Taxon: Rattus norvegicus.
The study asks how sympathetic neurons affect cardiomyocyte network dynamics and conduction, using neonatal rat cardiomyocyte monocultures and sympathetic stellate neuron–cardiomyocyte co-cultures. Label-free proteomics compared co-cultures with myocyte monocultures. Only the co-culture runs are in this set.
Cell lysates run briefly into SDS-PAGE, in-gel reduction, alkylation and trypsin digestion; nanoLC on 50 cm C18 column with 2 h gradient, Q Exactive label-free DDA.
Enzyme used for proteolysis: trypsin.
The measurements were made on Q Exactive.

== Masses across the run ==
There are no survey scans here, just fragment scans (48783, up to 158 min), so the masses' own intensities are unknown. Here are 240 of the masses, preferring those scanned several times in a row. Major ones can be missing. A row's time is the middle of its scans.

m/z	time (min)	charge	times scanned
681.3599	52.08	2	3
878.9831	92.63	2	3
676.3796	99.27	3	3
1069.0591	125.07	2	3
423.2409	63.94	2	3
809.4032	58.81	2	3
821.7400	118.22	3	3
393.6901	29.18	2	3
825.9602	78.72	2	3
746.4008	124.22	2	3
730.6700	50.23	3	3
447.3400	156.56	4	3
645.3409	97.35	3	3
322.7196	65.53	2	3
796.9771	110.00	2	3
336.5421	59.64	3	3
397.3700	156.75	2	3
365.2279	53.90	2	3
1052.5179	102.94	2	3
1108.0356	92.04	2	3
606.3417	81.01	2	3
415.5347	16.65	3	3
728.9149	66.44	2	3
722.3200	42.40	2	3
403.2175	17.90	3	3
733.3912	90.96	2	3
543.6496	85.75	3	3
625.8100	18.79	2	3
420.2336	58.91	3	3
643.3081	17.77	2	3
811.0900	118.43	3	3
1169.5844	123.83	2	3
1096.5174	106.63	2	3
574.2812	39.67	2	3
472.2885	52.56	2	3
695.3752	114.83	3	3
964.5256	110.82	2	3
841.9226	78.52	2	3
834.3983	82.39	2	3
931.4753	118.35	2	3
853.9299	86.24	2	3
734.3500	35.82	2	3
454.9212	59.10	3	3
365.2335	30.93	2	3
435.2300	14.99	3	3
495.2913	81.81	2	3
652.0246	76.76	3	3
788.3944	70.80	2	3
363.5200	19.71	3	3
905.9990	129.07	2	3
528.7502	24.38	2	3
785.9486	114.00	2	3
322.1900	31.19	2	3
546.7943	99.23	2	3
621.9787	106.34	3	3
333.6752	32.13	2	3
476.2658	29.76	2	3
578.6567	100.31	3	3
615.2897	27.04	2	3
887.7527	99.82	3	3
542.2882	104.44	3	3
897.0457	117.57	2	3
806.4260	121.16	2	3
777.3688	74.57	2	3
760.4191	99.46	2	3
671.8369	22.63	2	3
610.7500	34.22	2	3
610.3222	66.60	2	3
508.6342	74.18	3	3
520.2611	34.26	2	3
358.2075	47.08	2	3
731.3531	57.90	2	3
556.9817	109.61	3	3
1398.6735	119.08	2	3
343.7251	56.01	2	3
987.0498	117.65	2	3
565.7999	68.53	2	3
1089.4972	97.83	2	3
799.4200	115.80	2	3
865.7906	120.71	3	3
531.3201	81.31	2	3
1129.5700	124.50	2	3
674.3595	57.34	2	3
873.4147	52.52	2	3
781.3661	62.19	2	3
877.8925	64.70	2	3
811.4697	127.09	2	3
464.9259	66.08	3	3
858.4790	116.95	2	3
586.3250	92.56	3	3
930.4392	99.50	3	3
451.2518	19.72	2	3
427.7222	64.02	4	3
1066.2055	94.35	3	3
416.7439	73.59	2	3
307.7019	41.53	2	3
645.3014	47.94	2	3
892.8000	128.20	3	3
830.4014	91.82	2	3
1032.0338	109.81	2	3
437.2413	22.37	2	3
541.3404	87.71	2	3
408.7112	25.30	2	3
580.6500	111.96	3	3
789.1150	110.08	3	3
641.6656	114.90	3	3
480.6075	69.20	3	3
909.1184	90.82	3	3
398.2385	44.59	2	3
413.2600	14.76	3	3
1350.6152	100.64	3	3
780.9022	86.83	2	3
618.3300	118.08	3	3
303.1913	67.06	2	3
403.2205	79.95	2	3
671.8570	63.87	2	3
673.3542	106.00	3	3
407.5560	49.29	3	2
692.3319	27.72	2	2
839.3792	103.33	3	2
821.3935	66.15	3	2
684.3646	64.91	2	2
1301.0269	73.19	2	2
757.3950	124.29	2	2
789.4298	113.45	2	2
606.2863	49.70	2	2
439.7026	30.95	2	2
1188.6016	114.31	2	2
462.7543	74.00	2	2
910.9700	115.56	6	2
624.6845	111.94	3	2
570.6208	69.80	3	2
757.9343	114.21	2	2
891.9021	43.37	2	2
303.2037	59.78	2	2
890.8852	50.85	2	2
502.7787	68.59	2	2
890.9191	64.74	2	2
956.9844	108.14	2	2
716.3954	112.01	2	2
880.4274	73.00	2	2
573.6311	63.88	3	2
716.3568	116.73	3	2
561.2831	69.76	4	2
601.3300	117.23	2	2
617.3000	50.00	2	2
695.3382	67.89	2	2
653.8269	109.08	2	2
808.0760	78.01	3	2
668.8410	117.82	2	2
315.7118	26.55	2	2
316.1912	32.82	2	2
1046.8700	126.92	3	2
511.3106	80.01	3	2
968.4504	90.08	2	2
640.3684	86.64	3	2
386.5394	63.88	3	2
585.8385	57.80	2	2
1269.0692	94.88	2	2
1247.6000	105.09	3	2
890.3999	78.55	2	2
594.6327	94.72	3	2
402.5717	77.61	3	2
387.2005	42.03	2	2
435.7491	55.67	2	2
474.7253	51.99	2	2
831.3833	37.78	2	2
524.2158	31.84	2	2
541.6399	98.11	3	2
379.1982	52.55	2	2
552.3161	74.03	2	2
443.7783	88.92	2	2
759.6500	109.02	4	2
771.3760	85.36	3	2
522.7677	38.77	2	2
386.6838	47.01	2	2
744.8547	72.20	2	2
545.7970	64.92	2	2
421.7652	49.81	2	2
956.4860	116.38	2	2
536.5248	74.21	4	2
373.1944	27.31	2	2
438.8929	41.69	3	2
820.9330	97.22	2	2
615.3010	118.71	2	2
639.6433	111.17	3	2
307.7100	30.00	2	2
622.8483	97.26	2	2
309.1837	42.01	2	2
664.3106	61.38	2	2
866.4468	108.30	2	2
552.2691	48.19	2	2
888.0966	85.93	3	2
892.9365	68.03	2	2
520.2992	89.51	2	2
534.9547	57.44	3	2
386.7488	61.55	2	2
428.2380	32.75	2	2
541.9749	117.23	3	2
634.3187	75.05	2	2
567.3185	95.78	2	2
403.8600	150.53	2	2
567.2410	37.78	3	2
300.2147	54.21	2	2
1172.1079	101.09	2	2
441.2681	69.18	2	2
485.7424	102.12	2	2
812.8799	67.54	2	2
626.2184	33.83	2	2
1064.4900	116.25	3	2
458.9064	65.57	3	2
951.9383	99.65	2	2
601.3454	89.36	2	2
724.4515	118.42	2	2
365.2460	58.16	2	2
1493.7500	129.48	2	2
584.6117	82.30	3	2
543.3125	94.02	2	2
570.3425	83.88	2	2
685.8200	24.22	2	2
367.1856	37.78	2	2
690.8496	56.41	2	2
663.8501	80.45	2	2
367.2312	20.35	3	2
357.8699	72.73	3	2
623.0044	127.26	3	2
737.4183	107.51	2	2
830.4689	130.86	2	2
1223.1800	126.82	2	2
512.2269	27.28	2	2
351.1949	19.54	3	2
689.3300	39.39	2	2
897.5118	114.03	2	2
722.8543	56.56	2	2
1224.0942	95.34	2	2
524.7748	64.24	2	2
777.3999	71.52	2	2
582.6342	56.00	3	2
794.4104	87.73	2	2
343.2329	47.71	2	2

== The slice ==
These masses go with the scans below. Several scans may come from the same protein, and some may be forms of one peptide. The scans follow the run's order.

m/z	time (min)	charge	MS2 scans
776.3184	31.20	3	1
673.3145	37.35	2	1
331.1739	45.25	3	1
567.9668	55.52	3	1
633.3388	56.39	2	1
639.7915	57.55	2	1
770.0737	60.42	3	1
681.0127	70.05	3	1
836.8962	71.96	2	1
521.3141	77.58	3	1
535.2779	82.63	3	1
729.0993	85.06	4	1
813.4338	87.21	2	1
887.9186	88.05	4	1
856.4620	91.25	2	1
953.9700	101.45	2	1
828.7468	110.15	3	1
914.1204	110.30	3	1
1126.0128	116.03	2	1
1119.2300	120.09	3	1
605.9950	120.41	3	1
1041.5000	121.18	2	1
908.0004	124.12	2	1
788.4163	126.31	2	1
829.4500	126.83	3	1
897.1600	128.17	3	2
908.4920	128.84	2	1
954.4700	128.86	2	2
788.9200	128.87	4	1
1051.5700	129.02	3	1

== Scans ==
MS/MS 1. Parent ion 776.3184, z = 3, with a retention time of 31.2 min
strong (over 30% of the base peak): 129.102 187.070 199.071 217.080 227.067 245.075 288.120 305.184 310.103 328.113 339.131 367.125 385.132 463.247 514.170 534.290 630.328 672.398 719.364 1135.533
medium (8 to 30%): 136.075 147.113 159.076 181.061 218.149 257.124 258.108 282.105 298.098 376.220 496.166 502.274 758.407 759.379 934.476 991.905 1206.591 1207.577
Identified fragments:
147.113,y1 +K
218.149,y2 +A
305.184,y3 +S
376.220,y4 +A
463.247,y5 +S
534.290,y6 +A
719.364,y8 +GQ
934.476,y10 +SQ
1135.533,y12 +SN
1206.591,y13 +A
245.075,b2 +ED
129.102,y1-H2O
227.067,b2-H2O
328.113,b3-H2O
385.132,b4-H2O
514.170,b5-H2O
217.080,a2
159.076,int. TG
187.070,int. GE
257.124,int. GQA
288.120,int. TGE
298.098,int. C(cam)H
136.075,Y immonium
Leading candidate: EDTGEYEC(cam)HASNSQGQASASAK
Probability: 99%

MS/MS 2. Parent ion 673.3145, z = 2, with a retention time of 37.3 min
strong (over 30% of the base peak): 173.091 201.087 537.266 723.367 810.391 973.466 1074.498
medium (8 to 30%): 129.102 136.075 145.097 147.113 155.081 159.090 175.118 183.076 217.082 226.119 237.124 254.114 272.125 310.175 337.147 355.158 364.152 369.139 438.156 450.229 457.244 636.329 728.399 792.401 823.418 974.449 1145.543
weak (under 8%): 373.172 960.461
Identified fragments:
175.118,y1 +R
450.229,y4 +SST
537.266,y5 +S
636.329,y6 +V
723.367,y7 +S
810.391,y8 +S
973.466,y9 +Y
1074.498,y10 +T
1145.543,y11 +A
201.087,b2 +EA
272.125,b3 +A
373.172,b4 +T
183.076,b2-H2O
254.114,b3-H2O
355.158,b4-H2O
173.091,a2
136.075,Y immonium
Leading candidate: EAATYSSVSSSTR
Probability: 99%

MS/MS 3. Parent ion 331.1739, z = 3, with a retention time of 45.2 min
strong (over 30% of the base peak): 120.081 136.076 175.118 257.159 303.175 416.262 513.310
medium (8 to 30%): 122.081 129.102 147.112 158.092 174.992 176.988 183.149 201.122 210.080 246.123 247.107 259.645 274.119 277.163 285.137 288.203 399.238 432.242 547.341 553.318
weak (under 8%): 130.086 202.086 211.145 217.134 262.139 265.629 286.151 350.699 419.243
Identified fragments:
175.118,y1 +R
288.203,y2 +L
416.262,y3 +Q
553.318,y4 +H
277.163,y4^2+
350.699,y5^2+ +F
158.092,y1-NH3
399.238,y3-NH3
274.119,b2-H2O
120.081,F immonium
136.076,Y immonium
Leading candidate: QYFHQLR
Probability: 99%

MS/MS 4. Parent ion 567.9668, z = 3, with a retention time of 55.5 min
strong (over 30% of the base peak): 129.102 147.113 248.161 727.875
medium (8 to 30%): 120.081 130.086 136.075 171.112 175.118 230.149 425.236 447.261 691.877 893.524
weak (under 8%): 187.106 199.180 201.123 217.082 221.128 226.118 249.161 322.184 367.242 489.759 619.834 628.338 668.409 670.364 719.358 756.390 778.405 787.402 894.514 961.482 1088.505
Identified fragments:
147.113,y1 +K
248.161,y2 +T
367.242,b3 +IPR
425.236,b7^2+
489.759,b8^2+ +E
619.834,b10^2+ +LF
670.364,b11^2+ +T
727.875,b12^2+ +D
778.405,b13^2+ +T
129.102,y1-H2O
130.086,y1-NH3
230.149,y2-H2O
175.118,b3-H2O^2+
961.482,b8-NH3
719.358,b12-NH3^2+
217.082,int. TD
120.081,F immonium
Leading candidate: IPRPNRDELFTDTK
Probability: 99%

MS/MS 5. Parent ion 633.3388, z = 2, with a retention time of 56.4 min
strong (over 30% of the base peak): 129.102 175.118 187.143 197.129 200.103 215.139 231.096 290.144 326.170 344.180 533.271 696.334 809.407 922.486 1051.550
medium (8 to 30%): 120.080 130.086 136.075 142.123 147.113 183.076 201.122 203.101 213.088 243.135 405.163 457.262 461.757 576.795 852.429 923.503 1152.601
Identified fragments:
175.118,y1 +R
290.144,y2 +D
533.271,y4 +KD
696.334,y5 +Y
809.407,y6 +L
922.486,y7 +L
461.757,y7^2+
1051.550,y8 +E
1152.601,y9 +T
576.795,y9^2+
215.139,b2 +IT
344.180,b3 +E
457.262,b4 +L
197.129,b2-H2O
326.170,b3-H2O
187.143,a2
203.101,int. TE-CO
213.088,int. TE-H2O
231.096,int. TE
243.135,int. EL
136.075,Y immonium
Leading candidate: ITELLYKDDR
Probability: 99%

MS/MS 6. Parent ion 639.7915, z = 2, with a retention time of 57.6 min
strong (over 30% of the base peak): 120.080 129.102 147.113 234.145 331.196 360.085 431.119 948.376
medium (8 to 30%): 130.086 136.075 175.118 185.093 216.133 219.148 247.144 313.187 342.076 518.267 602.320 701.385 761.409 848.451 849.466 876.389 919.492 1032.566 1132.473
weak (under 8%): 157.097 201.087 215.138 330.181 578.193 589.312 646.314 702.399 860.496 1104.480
Identified fragments:
147.113,y1 +K
234.145,y2 +S
331.196,y3 +P
602.320,y5 +RD
701.385,y6 +V
848.451,y7 +F
919.492,y8 +A
360.085,b3 +C(pyrocam)SE
431.119,b4 +A
578.193,b5 +F
948.376,b8 +VRD
1132.473,b10 +PS
129.102,y1-H2O
130.086,y1-NH3
216.133,y2-H2O
313.187,y3-H2O
342.076,b3-H2O
157.097,int. PS-CO
185.093,int. PS
201.087,int. EA
219.148,int. FV-CO
247.144,int. FV
518.267,int. FVRD
120.080,F immonium
Leading candidate: C(pyrocam)SEAFVRDPSK
Probability: 70%

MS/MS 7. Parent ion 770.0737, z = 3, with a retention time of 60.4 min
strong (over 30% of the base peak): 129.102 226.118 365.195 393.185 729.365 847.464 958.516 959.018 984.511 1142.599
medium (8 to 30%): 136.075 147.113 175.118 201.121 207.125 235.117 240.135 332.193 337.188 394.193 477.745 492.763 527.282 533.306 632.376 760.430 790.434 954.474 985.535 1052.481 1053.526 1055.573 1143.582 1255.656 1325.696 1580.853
Identified fragments:
175.118,y1 +R
533.306,y5
632.376,y6 +V
760.430,y7 +Q
847.464,y8 +S
984.511,y9 +H
492.763,y9^2+
1055.573,y10 +A
1142.599,y11 +S
1255.656,y12 +L
790.434,y15^2+ +PQV
958.516,y19^2+
393.185,b4
729.365,b8
365.195,b8^2+
954.474,b10 +PQ
477.745,b10^2+
527.282,b11^2+ +V
201.121,int. LS
207.125,int. PH-CO
226.118,int. PQ
235.117,int. PH
240.135,int. PAA
337.188,int. PPAA
959.018,y19^2+ isotope
Leading candidate: TGPHPPAAPQVLSAHSQVATVSR
Probability: 99%

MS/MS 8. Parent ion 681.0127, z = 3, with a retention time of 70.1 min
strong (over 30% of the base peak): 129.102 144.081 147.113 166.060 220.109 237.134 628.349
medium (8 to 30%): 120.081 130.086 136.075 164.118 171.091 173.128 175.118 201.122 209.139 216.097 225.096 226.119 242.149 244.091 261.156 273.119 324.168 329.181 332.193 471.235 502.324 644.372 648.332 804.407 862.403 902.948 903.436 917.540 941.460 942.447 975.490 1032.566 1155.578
Identified fragments:
147.113,y1 +K
261.156,y2 +N
332.193,y3 +A
644.372,y6 +ALQ
804.407,y7 +C(cam)
941.460,y8 +H
471.235,y8^2+
902.948,y16^2+
237.134,b2 +VH
324.168,b3 +S
129.102,y1-H2O
130.086,y1-NH3
209.139,a2
329.181,int. SLQ
120.081,F immonium
Leading candidate: VHSSSLQFTLHC(cam)ALQANK
Probability: 99%

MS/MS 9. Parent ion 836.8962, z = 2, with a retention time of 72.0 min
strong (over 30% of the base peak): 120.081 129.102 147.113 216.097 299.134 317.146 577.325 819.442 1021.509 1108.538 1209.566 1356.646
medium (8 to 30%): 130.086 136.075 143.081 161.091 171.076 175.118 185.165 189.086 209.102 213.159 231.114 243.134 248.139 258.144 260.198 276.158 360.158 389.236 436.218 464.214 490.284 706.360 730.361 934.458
Identified fragments:
147.113,y1 +K
276.158,y2 +E
389.236,y3 +L
490.284,y4 +T
577.325,y5 +S
706.360,y6 +E
819.442,y7 +L
934.458,y8 +D
1021.509,y9 +S
1108.538,y10 +S
1209.566,y11 +T
1356.646,y12 +F
189.086,b2 +TS
317.146,b3 +Q
464.214,b4 +F
129.102,y1-H2O
130.086,y1-NH3
258.144,y2-H2O
171.076,b2-H2O
299.134,b3-H2O
161.091,a2
436.218,a4
216.097,int. SQ
243.134,int. LE
120.081,F immonium
Leading candidate: TSQFTSSDLESTLEK
Probability: 99%

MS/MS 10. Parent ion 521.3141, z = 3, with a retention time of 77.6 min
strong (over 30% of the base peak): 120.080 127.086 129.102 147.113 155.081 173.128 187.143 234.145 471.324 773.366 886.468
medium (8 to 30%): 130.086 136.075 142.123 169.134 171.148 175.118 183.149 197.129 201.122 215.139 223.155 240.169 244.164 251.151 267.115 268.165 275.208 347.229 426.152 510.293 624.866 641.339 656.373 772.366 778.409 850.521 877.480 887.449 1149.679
Identified fragments:
147.113,y1 +K
275.208,y2 +K
471.324,y4 +PV
850.521,y7 +HEI
1149.679,y10 +DAI
624.866,y11^2+ +V
215.139,b2 +IT
129.102,y1-H2O
130.086,y1-NH3
197.129,b2-H2O
510.293,b5-H2O
187.143,a2
Leading candidate: ITVVDAIHEIPVKK
Probability: 99%

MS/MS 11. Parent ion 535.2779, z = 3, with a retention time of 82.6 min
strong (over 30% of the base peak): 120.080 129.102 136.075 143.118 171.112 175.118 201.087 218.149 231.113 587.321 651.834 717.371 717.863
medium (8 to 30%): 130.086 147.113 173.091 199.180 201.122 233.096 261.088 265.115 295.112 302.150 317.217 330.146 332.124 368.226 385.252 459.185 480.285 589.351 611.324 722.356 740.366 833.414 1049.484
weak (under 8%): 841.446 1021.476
Identified fragments:
175.118,y1 +R
385.252,y3 +PI
589.351,y5 +GF
833.414,y7 +DE
587.321,y10^2+ +ALR
651.834,y11^2+ +E
717.371,y12^2+ +M
171.112,b2 +AV
302.150,b3 +M
368.226,y3-NH3
143.118,a2
173.091,int. EA-CO
201.087,int. EA
231.113,int. VM
233.096,int. ME-CO
261.088,int. ME
332.124,int. MEA
120.080,F immonium
Leading candidate: AVMEALRDEGFPIR
Probability: 99%

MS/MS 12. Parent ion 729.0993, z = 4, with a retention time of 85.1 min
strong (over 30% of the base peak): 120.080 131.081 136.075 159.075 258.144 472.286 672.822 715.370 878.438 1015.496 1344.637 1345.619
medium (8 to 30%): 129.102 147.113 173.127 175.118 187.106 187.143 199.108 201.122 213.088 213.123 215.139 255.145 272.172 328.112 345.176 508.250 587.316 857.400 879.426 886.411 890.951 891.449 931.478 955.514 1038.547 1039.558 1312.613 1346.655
Identified fragments:
175.118,y1 +R
272.172,y2 +P
472.286,y4 +SL
587.316,y5 +D
715.370,y6 +Q
878.438,y7 +Y
1015.496,y8 +H
508.250,y8^2+
1344.637,y11 +PTM
672.822,y11^2+
890.951,y15^2+
159.075,b2 +SA
258.144,b3 +V
345.176,b4 +S
255.145,y2-NH3
1312.613,b24-H2O^2+
131.081,a2
173.127,int. SI-CO
187.106,int. VS
199.108,int. PT
201.122,int. SI
213.088,int. PD
328.112,int. PDD
136.075,Y immonium
891.449,y15^2+ isotope
Leading candidate: SAVSGPDDYLQHSIVPTMHYQDSLPR
Probability: 90%

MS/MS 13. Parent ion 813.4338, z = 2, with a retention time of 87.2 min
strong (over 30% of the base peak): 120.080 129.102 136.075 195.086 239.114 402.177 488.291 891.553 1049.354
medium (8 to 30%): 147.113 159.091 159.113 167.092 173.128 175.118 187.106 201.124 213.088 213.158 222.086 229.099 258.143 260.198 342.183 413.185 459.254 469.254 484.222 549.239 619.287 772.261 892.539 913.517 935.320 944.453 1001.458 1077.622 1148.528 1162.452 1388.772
Identified fragments:
147.113,y1 +K
469.254,y4 +GHQ
891.553,y8
1077.622,y9 +W
239.114,b2 +TH
402.177,b3 +Y
549.239,b4 +F
129.102,y1-H2O
258.143,y2-NH3
120.080,F immonium
136.075,Y immonium
159.091,W immonium
Leading candidate: THYFWPLLVGHQK
Probability: 99%
Looks chimeric with: DMHGDSEYNIMFGPDIC(cam)GPGTK [z=3] - y5 459.254, y6 619.287, b7 772.261, b8 935.320, y9 944.453, b10 1162.452

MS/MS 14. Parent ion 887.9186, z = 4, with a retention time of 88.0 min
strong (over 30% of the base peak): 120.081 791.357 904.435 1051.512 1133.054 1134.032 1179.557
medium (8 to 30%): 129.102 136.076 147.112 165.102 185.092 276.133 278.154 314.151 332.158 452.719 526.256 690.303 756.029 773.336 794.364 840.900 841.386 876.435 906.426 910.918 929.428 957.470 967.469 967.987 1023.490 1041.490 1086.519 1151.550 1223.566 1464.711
Identified fragments:
147.112,y1 +K
278.154,y2 +M
904.435,y9
452.719,y9^2+
1051.512,y10 +F
526.256,y10^2+
1179.557,y11 +Q
129.102,y1-H2O
276.133,int. QF
120.081,F immonium
Leading candidate: MMDPRVLHHMGGMAGLQSMMRQFQQGAAGNMK picked at isotope +2
Probability: 55%

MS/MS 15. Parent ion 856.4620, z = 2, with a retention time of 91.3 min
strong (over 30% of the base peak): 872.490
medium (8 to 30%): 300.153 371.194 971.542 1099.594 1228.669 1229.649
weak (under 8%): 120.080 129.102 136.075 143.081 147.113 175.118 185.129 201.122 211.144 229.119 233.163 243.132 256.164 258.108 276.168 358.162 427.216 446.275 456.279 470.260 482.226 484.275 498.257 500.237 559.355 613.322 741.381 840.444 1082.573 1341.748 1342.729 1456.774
Identified fragments:
175.118,y1 +R
276.168,y2 +T
446.275,y4 +AV
559.355,y5 +L
872.490,y8 +PSE
971.542,y9 +V
1099.594,y10 +Q
1228.669,y11 +E
1341.748,y12 +L
1456.774,y13 +D
143.081,b2 +AA
256.164,b3 +L
371.194,b4 +D
484.275,b5 +L
613.322,b6 +E
741.381,b7 +Q
840.444,b8 +V
1082.573,y10-NH3
185.129,int. AL
229.119,int. LD
258.108,int. EQ
358.162,int. DLE
470.260,int. LEQV
498.257,int. PSELA
Leading candidate: AALDLEQVPSELAVTR
Probability: 99%

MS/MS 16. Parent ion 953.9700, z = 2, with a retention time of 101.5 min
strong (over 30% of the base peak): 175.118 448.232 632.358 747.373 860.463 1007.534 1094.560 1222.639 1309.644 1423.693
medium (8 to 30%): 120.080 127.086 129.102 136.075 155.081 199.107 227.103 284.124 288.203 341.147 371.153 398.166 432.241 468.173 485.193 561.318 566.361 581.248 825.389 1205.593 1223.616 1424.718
Identified fragments:
175.118,y1 +R
288.203,y2 +I
448.232,y3 +C(cam)
561.318,y4 +L
632.358,y5 +A
747.373,y6 +D
860.463,y7 +L
1007.534,y8 +F
1094.560,y9 +S
1222.639,y10 +Q
1309.644,y11 +S
1423.693,y12 +N
825.389,y14^2+ +PE
1205.593,y10-NH3
581.248,b6-NH3
127.086,int. GP-CO
155.081,int. GP
199.107,int. PE-CO
227.103,int. PE
284.124,int. GPE
371.153,int. SGPE
398.166,int. GPEN
120.080,F immonium
Leading candidate: LSGPENSQSFLDALC(cam)IR
Probability: 99%

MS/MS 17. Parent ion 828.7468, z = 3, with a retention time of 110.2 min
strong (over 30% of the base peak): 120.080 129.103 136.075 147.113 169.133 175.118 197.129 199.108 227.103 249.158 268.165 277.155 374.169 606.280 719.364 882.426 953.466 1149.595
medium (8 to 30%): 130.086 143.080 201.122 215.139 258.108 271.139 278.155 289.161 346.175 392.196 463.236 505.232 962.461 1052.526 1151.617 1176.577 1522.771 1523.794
Identified fragments:
175.118,y1 +R
289.161,y2 +N
505.232,y4 +SE
606.280,y5 +T
719.364,y6 +L
882.426,y7 +Y
953.466,y8 +A
1052.526,y9 +V
1149.595,y10 +P
1522.771,y13 +PEF
277.155,b2 +YI
962.461,b9
249.158,a2
169.133,int. PV-CO
197.129,int. PV
199.108,int. PE-CO
201.122,int. LS
215.139,int. LT
227.103,int. PE
268.165,int. PVA
374.169,int. PEF
120.080,F immonium
136.075,Y immonium
Leading candidate: YILSDSSPVPEFPVAYLTSENR
Probability: 99%

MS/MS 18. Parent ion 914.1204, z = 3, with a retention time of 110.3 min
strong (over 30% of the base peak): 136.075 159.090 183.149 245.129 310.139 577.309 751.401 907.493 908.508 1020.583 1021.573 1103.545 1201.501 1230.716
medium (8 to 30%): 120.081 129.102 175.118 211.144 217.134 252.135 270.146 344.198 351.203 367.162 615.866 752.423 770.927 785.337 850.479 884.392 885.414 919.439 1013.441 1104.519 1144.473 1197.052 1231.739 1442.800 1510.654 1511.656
Identified fragments: no ion series assigned
Leading candidate: no peptide assigned

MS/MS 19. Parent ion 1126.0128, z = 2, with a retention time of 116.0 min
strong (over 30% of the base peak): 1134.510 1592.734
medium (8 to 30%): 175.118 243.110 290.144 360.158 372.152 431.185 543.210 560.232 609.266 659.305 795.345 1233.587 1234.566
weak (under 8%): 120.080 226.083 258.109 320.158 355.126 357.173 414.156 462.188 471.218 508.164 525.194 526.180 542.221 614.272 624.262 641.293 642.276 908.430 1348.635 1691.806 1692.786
Identified fragments:
175.118,y1 +R
290.144,y2 +D
462.188,y4 +GD
609.266,y5 +F
795.345,y6 +W
908.430,y7 +L
1134.510,y9 +PE
1233.587,y10 +V
1348.635,y11 +D
1592.734,y13 +PF
1691.806,y14 +V
431.185,b4
560.232,b5 +E
659.305,b6 +V
414.156,b4-NH3
542.221,b5-H2O
543.210,b5-NH3
641.293,b6-H2O
642.276,b6-NH3
243.110,int. NQ
258.109,int. QE
357.173,int. QEV
360.158,int. PFD
372.152,int. NQE
471.218,int. NQEV
120.080,F immonium
Leading candidate: TSNQEVPFDVPELWFGDDR
Probability: 99%

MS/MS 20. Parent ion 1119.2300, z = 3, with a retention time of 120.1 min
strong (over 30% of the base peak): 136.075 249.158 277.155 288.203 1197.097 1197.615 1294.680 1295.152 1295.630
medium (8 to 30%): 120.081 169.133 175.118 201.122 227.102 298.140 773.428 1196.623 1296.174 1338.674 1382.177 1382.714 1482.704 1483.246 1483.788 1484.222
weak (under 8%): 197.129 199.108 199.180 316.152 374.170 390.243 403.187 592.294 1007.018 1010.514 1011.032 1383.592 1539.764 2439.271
Identified fragments:
175.118,y1 +R
288.203,y2 +L
773.428,y6
1010.514,y17^2+
1197.097,y20^2+ +PEF
1295.152,y22^2+ +PV
1338.674,y23^2+ +S
1382.177,y24^2+ +S
1539.764,y27^2+ +LSD
277.155,b2 +YI
390.243,b3 +L
592.294,b5 +SD
249.158,a2
169.133,int. PV-CO
197.129,int. PV
199.108,int. PE-CO
201.122,int. LS
227.102,int. PE
298.140,int. LSD-H2O
316.152,int. LSD
374.170,int. PEF
120.081,F immonium
136.075,Y immonium
Leading candidate: YILSDSSPVPEFPVAYLTSEN(deam)RDVWAELR picked at isotope +1
Probability: 90%

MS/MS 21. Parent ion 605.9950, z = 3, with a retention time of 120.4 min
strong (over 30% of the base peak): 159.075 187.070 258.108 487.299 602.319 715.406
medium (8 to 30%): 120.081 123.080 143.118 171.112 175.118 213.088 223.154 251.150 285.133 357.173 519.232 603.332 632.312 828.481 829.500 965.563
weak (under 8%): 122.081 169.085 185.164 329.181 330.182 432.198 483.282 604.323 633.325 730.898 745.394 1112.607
Identified fragments:
175.118,y1 +R
487.299,y5
602.319,y6 +N(deam)
715.406,y7 +L
828.481,y8 +I
965.563,y9 +H
483.282,y9^2+
1112.607,y10 +F
187.070,b2 +DA
258.108,b3 +A
357.173,b4 +V
159.075,a2
329.181,a4
143.118,int. AV-CO
171.112,int. AV
223.154,int. HI-CO
251.150,int. HI
285.133,int. FH
432.198,int. FFH
519.232,int. SFFH
120.081,F immonium
Leading candidate: DAAVLSFFHILN(deam)GAALR
Probability: 99%

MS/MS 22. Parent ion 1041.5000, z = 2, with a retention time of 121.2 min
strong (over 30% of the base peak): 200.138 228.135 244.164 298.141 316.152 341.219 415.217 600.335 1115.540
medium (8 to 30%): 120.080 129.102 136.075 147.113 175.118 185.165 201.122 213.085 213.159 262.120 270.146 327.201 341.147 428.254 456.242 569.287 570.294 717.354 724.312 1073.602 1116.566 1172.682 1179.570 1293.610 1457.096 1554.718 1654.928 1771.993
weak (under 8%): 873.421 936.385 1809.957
Identified fragments:
147.113,y1 +K
244.164,y2 +P
456.242,y4 +PD
570.294,y5 +N
717.354,y6 +F
1179.570,y10
1293.610,y11 +N
1554.718,y13 +NF
316.152,b3 +DSI
415.217,b4 +V
129.102,y1-H2O
298.141,b3-H2O
185.165,int. IV-CO
201.122,int. SI
213.159,int. IV
262.120,int. NF
327.201,int. VLN
724.312,int. PFM(ox)AFN
120.080,F immonium
Leading candidate: DSIVLNFNPFM(ox)AFNPDPK
Probability: 99%
Looks chimeric with: NLISPDLGVVFLNVPENLK [z=2] - b2 228.135, b3 341.219, b4 428.254, y5 600.335, y9 1073.602

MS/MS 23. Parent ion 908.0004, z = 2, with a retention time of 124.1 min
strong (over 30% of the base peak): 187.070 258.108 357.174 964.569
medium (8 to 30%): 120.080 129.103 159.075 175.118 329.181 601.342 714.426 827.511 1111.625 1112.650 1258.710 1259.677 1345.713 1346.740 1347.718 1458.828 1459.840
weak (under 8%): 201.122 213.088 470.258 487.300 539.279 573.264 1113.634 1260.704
Relative to scan 21, this peptide measures about 0.98 Da lighter. The peaks in common include that scan's b2, b3, b4, y1 and y5. Shifted by that mass: that scan's y6 to 601.342, y7 to 714.426, y8 to 827.511, y9 to 964.569, y10 to 1111.625.
Identified fragments:
175.118,y1 +R
487.300,y5
601.342,y6 +N
714.426,y7 +L
827.511,y8 +I
964.569,y9 +H
1111.625,y10 +F
1258.710,y11 +F
1345.713,y12 +S
1458.828,y13 +L
187.070,b2 +DA
258.108,b3 +A
357.174,b4 +V
470.258,b5 +L
539.279,b6-H2O
159.075,a2
329.181,a4
201.122,int. LS
120.080,F immonium
1459.840,y13 isotope
Leading candidate: DAAVLSFFHILNGAALR
Probability: 99%

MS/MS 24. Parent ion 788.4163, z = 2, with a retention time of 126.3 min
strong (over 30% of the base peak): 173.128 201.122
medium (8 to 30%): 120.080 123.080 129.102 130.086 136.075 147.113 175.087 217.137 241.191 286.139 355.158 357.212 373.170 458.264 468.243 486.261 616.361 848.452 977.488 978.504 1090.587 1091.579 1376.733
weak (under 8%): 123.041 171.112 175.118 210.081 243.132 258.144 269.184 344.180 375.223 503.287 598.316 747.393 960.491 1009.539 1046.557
Identified fragments:
147.113,y1 +K
375.223,y3 +EV
503.287,y4 +Q
616.361,y5 +I
747.393,y6 +M
848.452,y7 +T
977.488,y8 +E
1090.587,y9 +L
201.122,b2 +SL
373.170,b4 +DG
486.261,b5 +L
129.102,y1-H2O
130.086,y1-NH3
357.212,y3-H2O
355.158,b4-H2O
468.243,b5-H2O
173.128,a2
171.112,int. GL
243.132,int. LE
286.139,int. LDG
344.180,int. LET
Leading candidate: SLDGLLETMIQEVK
Probability: 99%

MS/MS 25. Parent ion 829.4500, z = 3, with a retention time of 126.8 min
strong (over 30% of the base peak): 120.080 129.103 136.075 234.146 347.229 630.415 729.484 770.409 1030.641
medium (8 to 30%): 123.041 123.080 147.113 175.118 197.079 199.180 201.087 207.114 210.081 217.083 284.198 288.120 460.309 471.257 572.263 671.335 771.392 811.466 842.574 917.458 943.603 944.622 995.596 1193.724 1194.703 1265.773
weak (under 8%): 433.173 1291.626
Identified fragments:
147.113,y1 +K
234.146,y2 +S
347.229,y3 +L
460.309,y4 +L
630.415,y6 +GL
729.484,y7 +V
842.574,y8 +L
943.603,y9 +T
1030.641,y10 +S
1193.724,y11 +Y
201.087,b2 +AE
572.263,b5 +KQD
671.335,b6 +V
770.409,b7 +V
917.458,b8 +F
1291.626,b12
129.103,y1-H2O
217.083,int. SE
284.198,int. GLL
288.120,int. SEA
471.257,int. KQDV
120.080,F immonium
136.075,Y immonium
Leading candidate: AEKQDVVFSSEAYSTLVGLLLSK picked at isotope +2
Probability: 99%

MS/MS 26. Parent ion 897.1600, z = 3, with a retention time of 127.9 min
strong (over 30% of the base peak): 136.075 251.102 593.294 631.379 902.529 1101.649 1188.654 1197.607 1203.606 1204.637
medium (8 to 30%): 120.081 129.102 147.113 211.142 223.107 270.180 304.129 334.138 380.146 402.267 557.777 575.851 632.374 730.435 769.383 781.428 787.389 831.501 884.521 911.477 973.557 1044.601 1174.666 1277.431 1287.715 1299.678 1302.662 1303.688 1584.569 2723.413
Identified fragments:
147.113,y1 +K
402.267,y4 +LAA
631.379,y7 +SAA
730.435,y8 +V
831.501,y9 +T
902.529,y10 +A
973.557,y11 +A
1044.601,y12 +A
1188.654,y14 +SG
1287.715,y15 +V
211.142,b2 +LP
781.428,b8
1203.606,b12
1302.662,b13 +V
129.102,y1-H2O
884.521,y10-H2O
223.107,int. YS-CO
251.102,int. YS
270.180,int. AVV
120.081,F immonium
136.075,Y immonium
Leading candidate: LPAFSPPATYSAVVVSGAAATVSAALAAK picked at isotope +1
Probability: 99%

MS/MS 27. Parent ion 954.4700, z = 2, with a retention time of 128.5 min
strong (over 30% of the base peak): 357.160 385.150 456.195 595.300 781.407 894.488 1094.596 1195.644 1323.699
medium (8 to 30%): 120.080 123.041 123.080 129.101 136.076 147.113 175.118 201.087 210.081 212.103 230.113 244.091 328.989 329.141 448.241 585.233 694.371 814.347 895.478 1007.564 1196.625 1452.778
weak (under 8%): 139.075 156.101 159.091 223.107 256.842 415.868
Identified fragments:
175.118,y1 +R
448.241,y3 +C(cam)L
595.300,y4 +F
694.371,y5 +V
781.407,y6 +S
894.488,y7 +L
1007.564,y8 +I
1094.596,y9 +S
1195.644,y10 +T
1323.699,y11 +Q
1452.778,y12 +E
385.150,b4
456.195,b5 +A
585.233,b6 +E
814.347,b8 +QT
357.160,a4
201.087,int. AE
212.103,int. QT-H2O
230.113,int. QT
120.080,F immonium
Leading candidate: C(pyrocam)GAIAEQTSILSVFC(cam)LR
Probability: 70%

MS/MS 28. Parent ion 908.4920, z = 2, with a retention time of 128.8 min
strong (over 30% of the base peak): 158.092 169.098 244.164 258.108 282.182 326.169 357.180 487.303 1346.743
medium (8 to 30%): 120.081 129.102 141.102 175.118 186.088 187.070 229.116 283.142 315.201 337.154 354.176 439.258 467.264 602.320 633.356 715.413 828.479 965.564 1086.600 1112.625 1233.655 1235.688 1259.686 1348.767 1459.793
Same neutral mass as scan 21, in a different charge state, but 8 min later. The peaks in common include scan 21's b4, y1, y5, y6, y7, y8, y9 and y10.
Identified fragments:
175.118,y1 +R
487.303,y5
602.320,y6 +N(deam)
715.413,y7 +L
828.479,y8 +I
965.564,y9 +H
1112.625,y10 +F
1259.686,y11 +F
1346.743,y12 +S
1459.793,y13 +L
187.070,b2 +DA
258.108,b3 +A
357.180,b4 +V
158.092,y1-NH3
229.116,int. LN(deam)
120.081,F immonium
Leading candidate: DAAVLSFFHILN(deam)GAALR
Probability: 99%

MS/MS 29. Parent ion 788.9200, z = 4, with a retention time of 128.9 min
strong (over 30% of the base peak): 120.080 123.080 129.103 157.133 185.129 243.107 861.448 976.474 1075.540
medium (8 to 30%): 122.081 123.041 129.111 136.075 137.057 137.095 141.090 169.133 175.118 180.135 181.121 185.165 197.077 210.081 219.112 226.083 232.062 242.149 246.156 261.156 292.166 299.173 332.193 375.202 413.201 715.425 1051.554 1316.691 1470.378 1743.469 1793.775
Identified fragments:
175.118,y1 +R
246.156,y2 +A
375.202,y3 +E
861.448,y8
976.474,y9 +D
1075.540,y10 +V
1316.691,y12 +QL
1051.554,y19^2+
185.129,b2 +LA
299.173,b3 +N
157.133,a2
219.112,int. FA
242.149,int. LQ
292.166,int. YK
413.201,int. PVTD
120.080,F immonium
136.075,Y immonium
Leading candidate: LANQFALYKPVTDLFLQLVDSGKVDEAR picked at isotope +2
Probability: 50%
Next best: LANQ(deam)FALYKPVTDLFLQLVDSGKVDEAR picked at isotope +1, 30%; LAN(deam)QFALYKPVTDLFLQLVDSGKVDEAR picked at isotope +1, 10%

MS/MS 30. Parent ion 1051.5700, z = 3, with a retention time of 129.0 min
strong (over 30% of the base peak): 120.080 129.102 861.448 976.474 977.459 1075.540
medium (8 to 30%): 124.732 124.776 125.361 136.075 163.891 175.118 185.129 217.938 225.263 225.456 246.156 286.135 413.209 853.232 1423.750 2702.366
Identified fragments:
175.118,y1 +R
246.156,y2 +A
861.448,y8
976.474,y9 +D
1075.540,y10 +V
185.129,b2 +LA
120.080,F immonium
136.075,Y immonium
Leading candidate: LANQFALYKPVTDLFLQLVDSGKVDEAR picked at isotope +2
Probability: 55%

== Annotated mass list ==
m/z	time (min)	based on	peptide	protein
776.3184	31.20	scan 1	EDTGEYEC(cam)HASNSQGQASASAK	Igfbp7
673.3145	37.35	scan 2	EAATYSSVSSSTR	Pdlim5
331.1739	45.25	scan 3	QYFHQLR	Lrpprc
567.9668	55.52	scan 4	IPRPNRDELFTDTK	Cpt2
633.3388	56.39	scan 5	ITELLYKDDR	Lrpprc
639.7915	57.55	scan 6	C(pyrocam)SEAFVRDPSK (uncertain)	Cpt2, if the peptide is right
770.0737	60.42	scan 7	TGPHPPAAPQVLSAHSQVATVSR	Pdlim5
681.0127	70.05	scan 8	VHSSSLQFTLHC(cam)ALQANK	Lrpprc
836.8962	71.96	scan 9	TSQFTSSDLESTLEK	Lrpprc
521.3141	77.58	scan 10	ITVVDAIHEIPVKK	Igfbp7
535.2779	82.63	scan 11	AVMEALRDEGFPIR	Lrpprc
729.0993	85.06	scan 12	SAVSGPDDYLQHSIVPTMHYQDSLPR	Cpt2
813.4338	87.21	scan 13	THYFWPLLVGHQK	Lrpprc
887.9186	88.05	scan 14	MMDPRVLHHMGGMAGLQSMMRQFQQGAAGNMK picked at isotope +2 (uncertain)	Srp54, if the peptide is right
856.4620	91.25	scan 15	AALDLEQVPSELAVTR	Lrpprc
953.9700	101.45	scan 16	LSGPENSQSFLDALC(cam)IR	Pdlim5
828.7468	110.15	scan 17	YILSDSSPVPEFPVAYLTSENR	Cpt2
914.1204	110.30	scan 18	unlabelled	-
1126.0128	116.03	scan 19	TSNQEVPFDVPELWFGDDR	Lrpprc
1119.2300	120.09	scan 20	YILSDSSPVPEFPVAYLTSEN(deam)RDVWAELR picked at isotope +1	Cpt2
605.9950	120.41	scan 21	DAAVLSFFHILN(deam)GAALR	Lrpprc
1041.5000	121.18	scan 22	DSIVLNFNPFM(ox)AFNPDPK	Cpt2
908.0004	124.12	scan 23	DAAVLSFFHILNGAALR	Lrpprc
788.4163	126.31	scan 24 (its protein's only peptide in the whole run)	SLDGLLETMIQEVK	Cyp7b1 (rests on one peptide)
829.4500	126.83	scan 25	AEKQDVVFSSEAYSTLVGLLLSK picked at isotope +2	Lrpprc
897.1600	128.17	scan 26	LPAFSPPATYSAVVVSGAAATVSAALAAK picked at isotope +1	Pdlim5
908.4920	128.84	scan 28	DAAVLSFFHILN(deam)GAALR	Lrpprc
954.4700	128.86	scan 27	C(pyrocam)GAIAEQTSILSVFC(cam)LR (uncertain)	Lrpprc, if the peptide is right
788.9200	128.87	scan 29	LANQFALYKPVTDLFLQLVDSGKVDEAR picked at isotope +2 (uncertain)	Lrpprc
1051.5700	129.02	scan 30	LANQFALYKPVTDLFLQLVDSGKVDEAR picked at isotope +2 (uncertain)	Lrpprc, if the peptide is right

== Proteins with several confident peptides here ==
- Scans 1 and 10: 2 peptides of Insulin-like growth factor binding protein 7 (Igfbp7, F1M9B2). These scans cover residues 332-367 of its 373 residues.
- Scans 2, 7, 16 and 26: 4 peptides of PDZ and LIM domain 5 (Pdlim5, A0A8I6ADM7). These scans cover residues 318-353, 365-393 and 396-412 of its 723 residues.
- Scans 3, 5, 8, 9, 11, 13, 15, 19, 21, 23, 25, 28 and 29: 11 peptides of Leucine-rich PPR motif-containing protein, mitochondrial (Lrpprc, Q5SGE0). These scans cover residues 401-418, 424-450, 559-568, 605-611, 655-669, 782-798, 1001-1019, 1057-1079, 1128-1143 and 1242-1269 of its 1392 residues. Scans 27 and 30 may belong here too.
- Scans 4, 12, 17, 20 and 22: 5 peptides of Carnitine O-palmitoyltransferase 2, mitochondrial (Cpt2, P18886). These scans cover residues 26-51, 125-142, 226-239 and 275-303 of its 658 residues. Scan 6 may belong here too.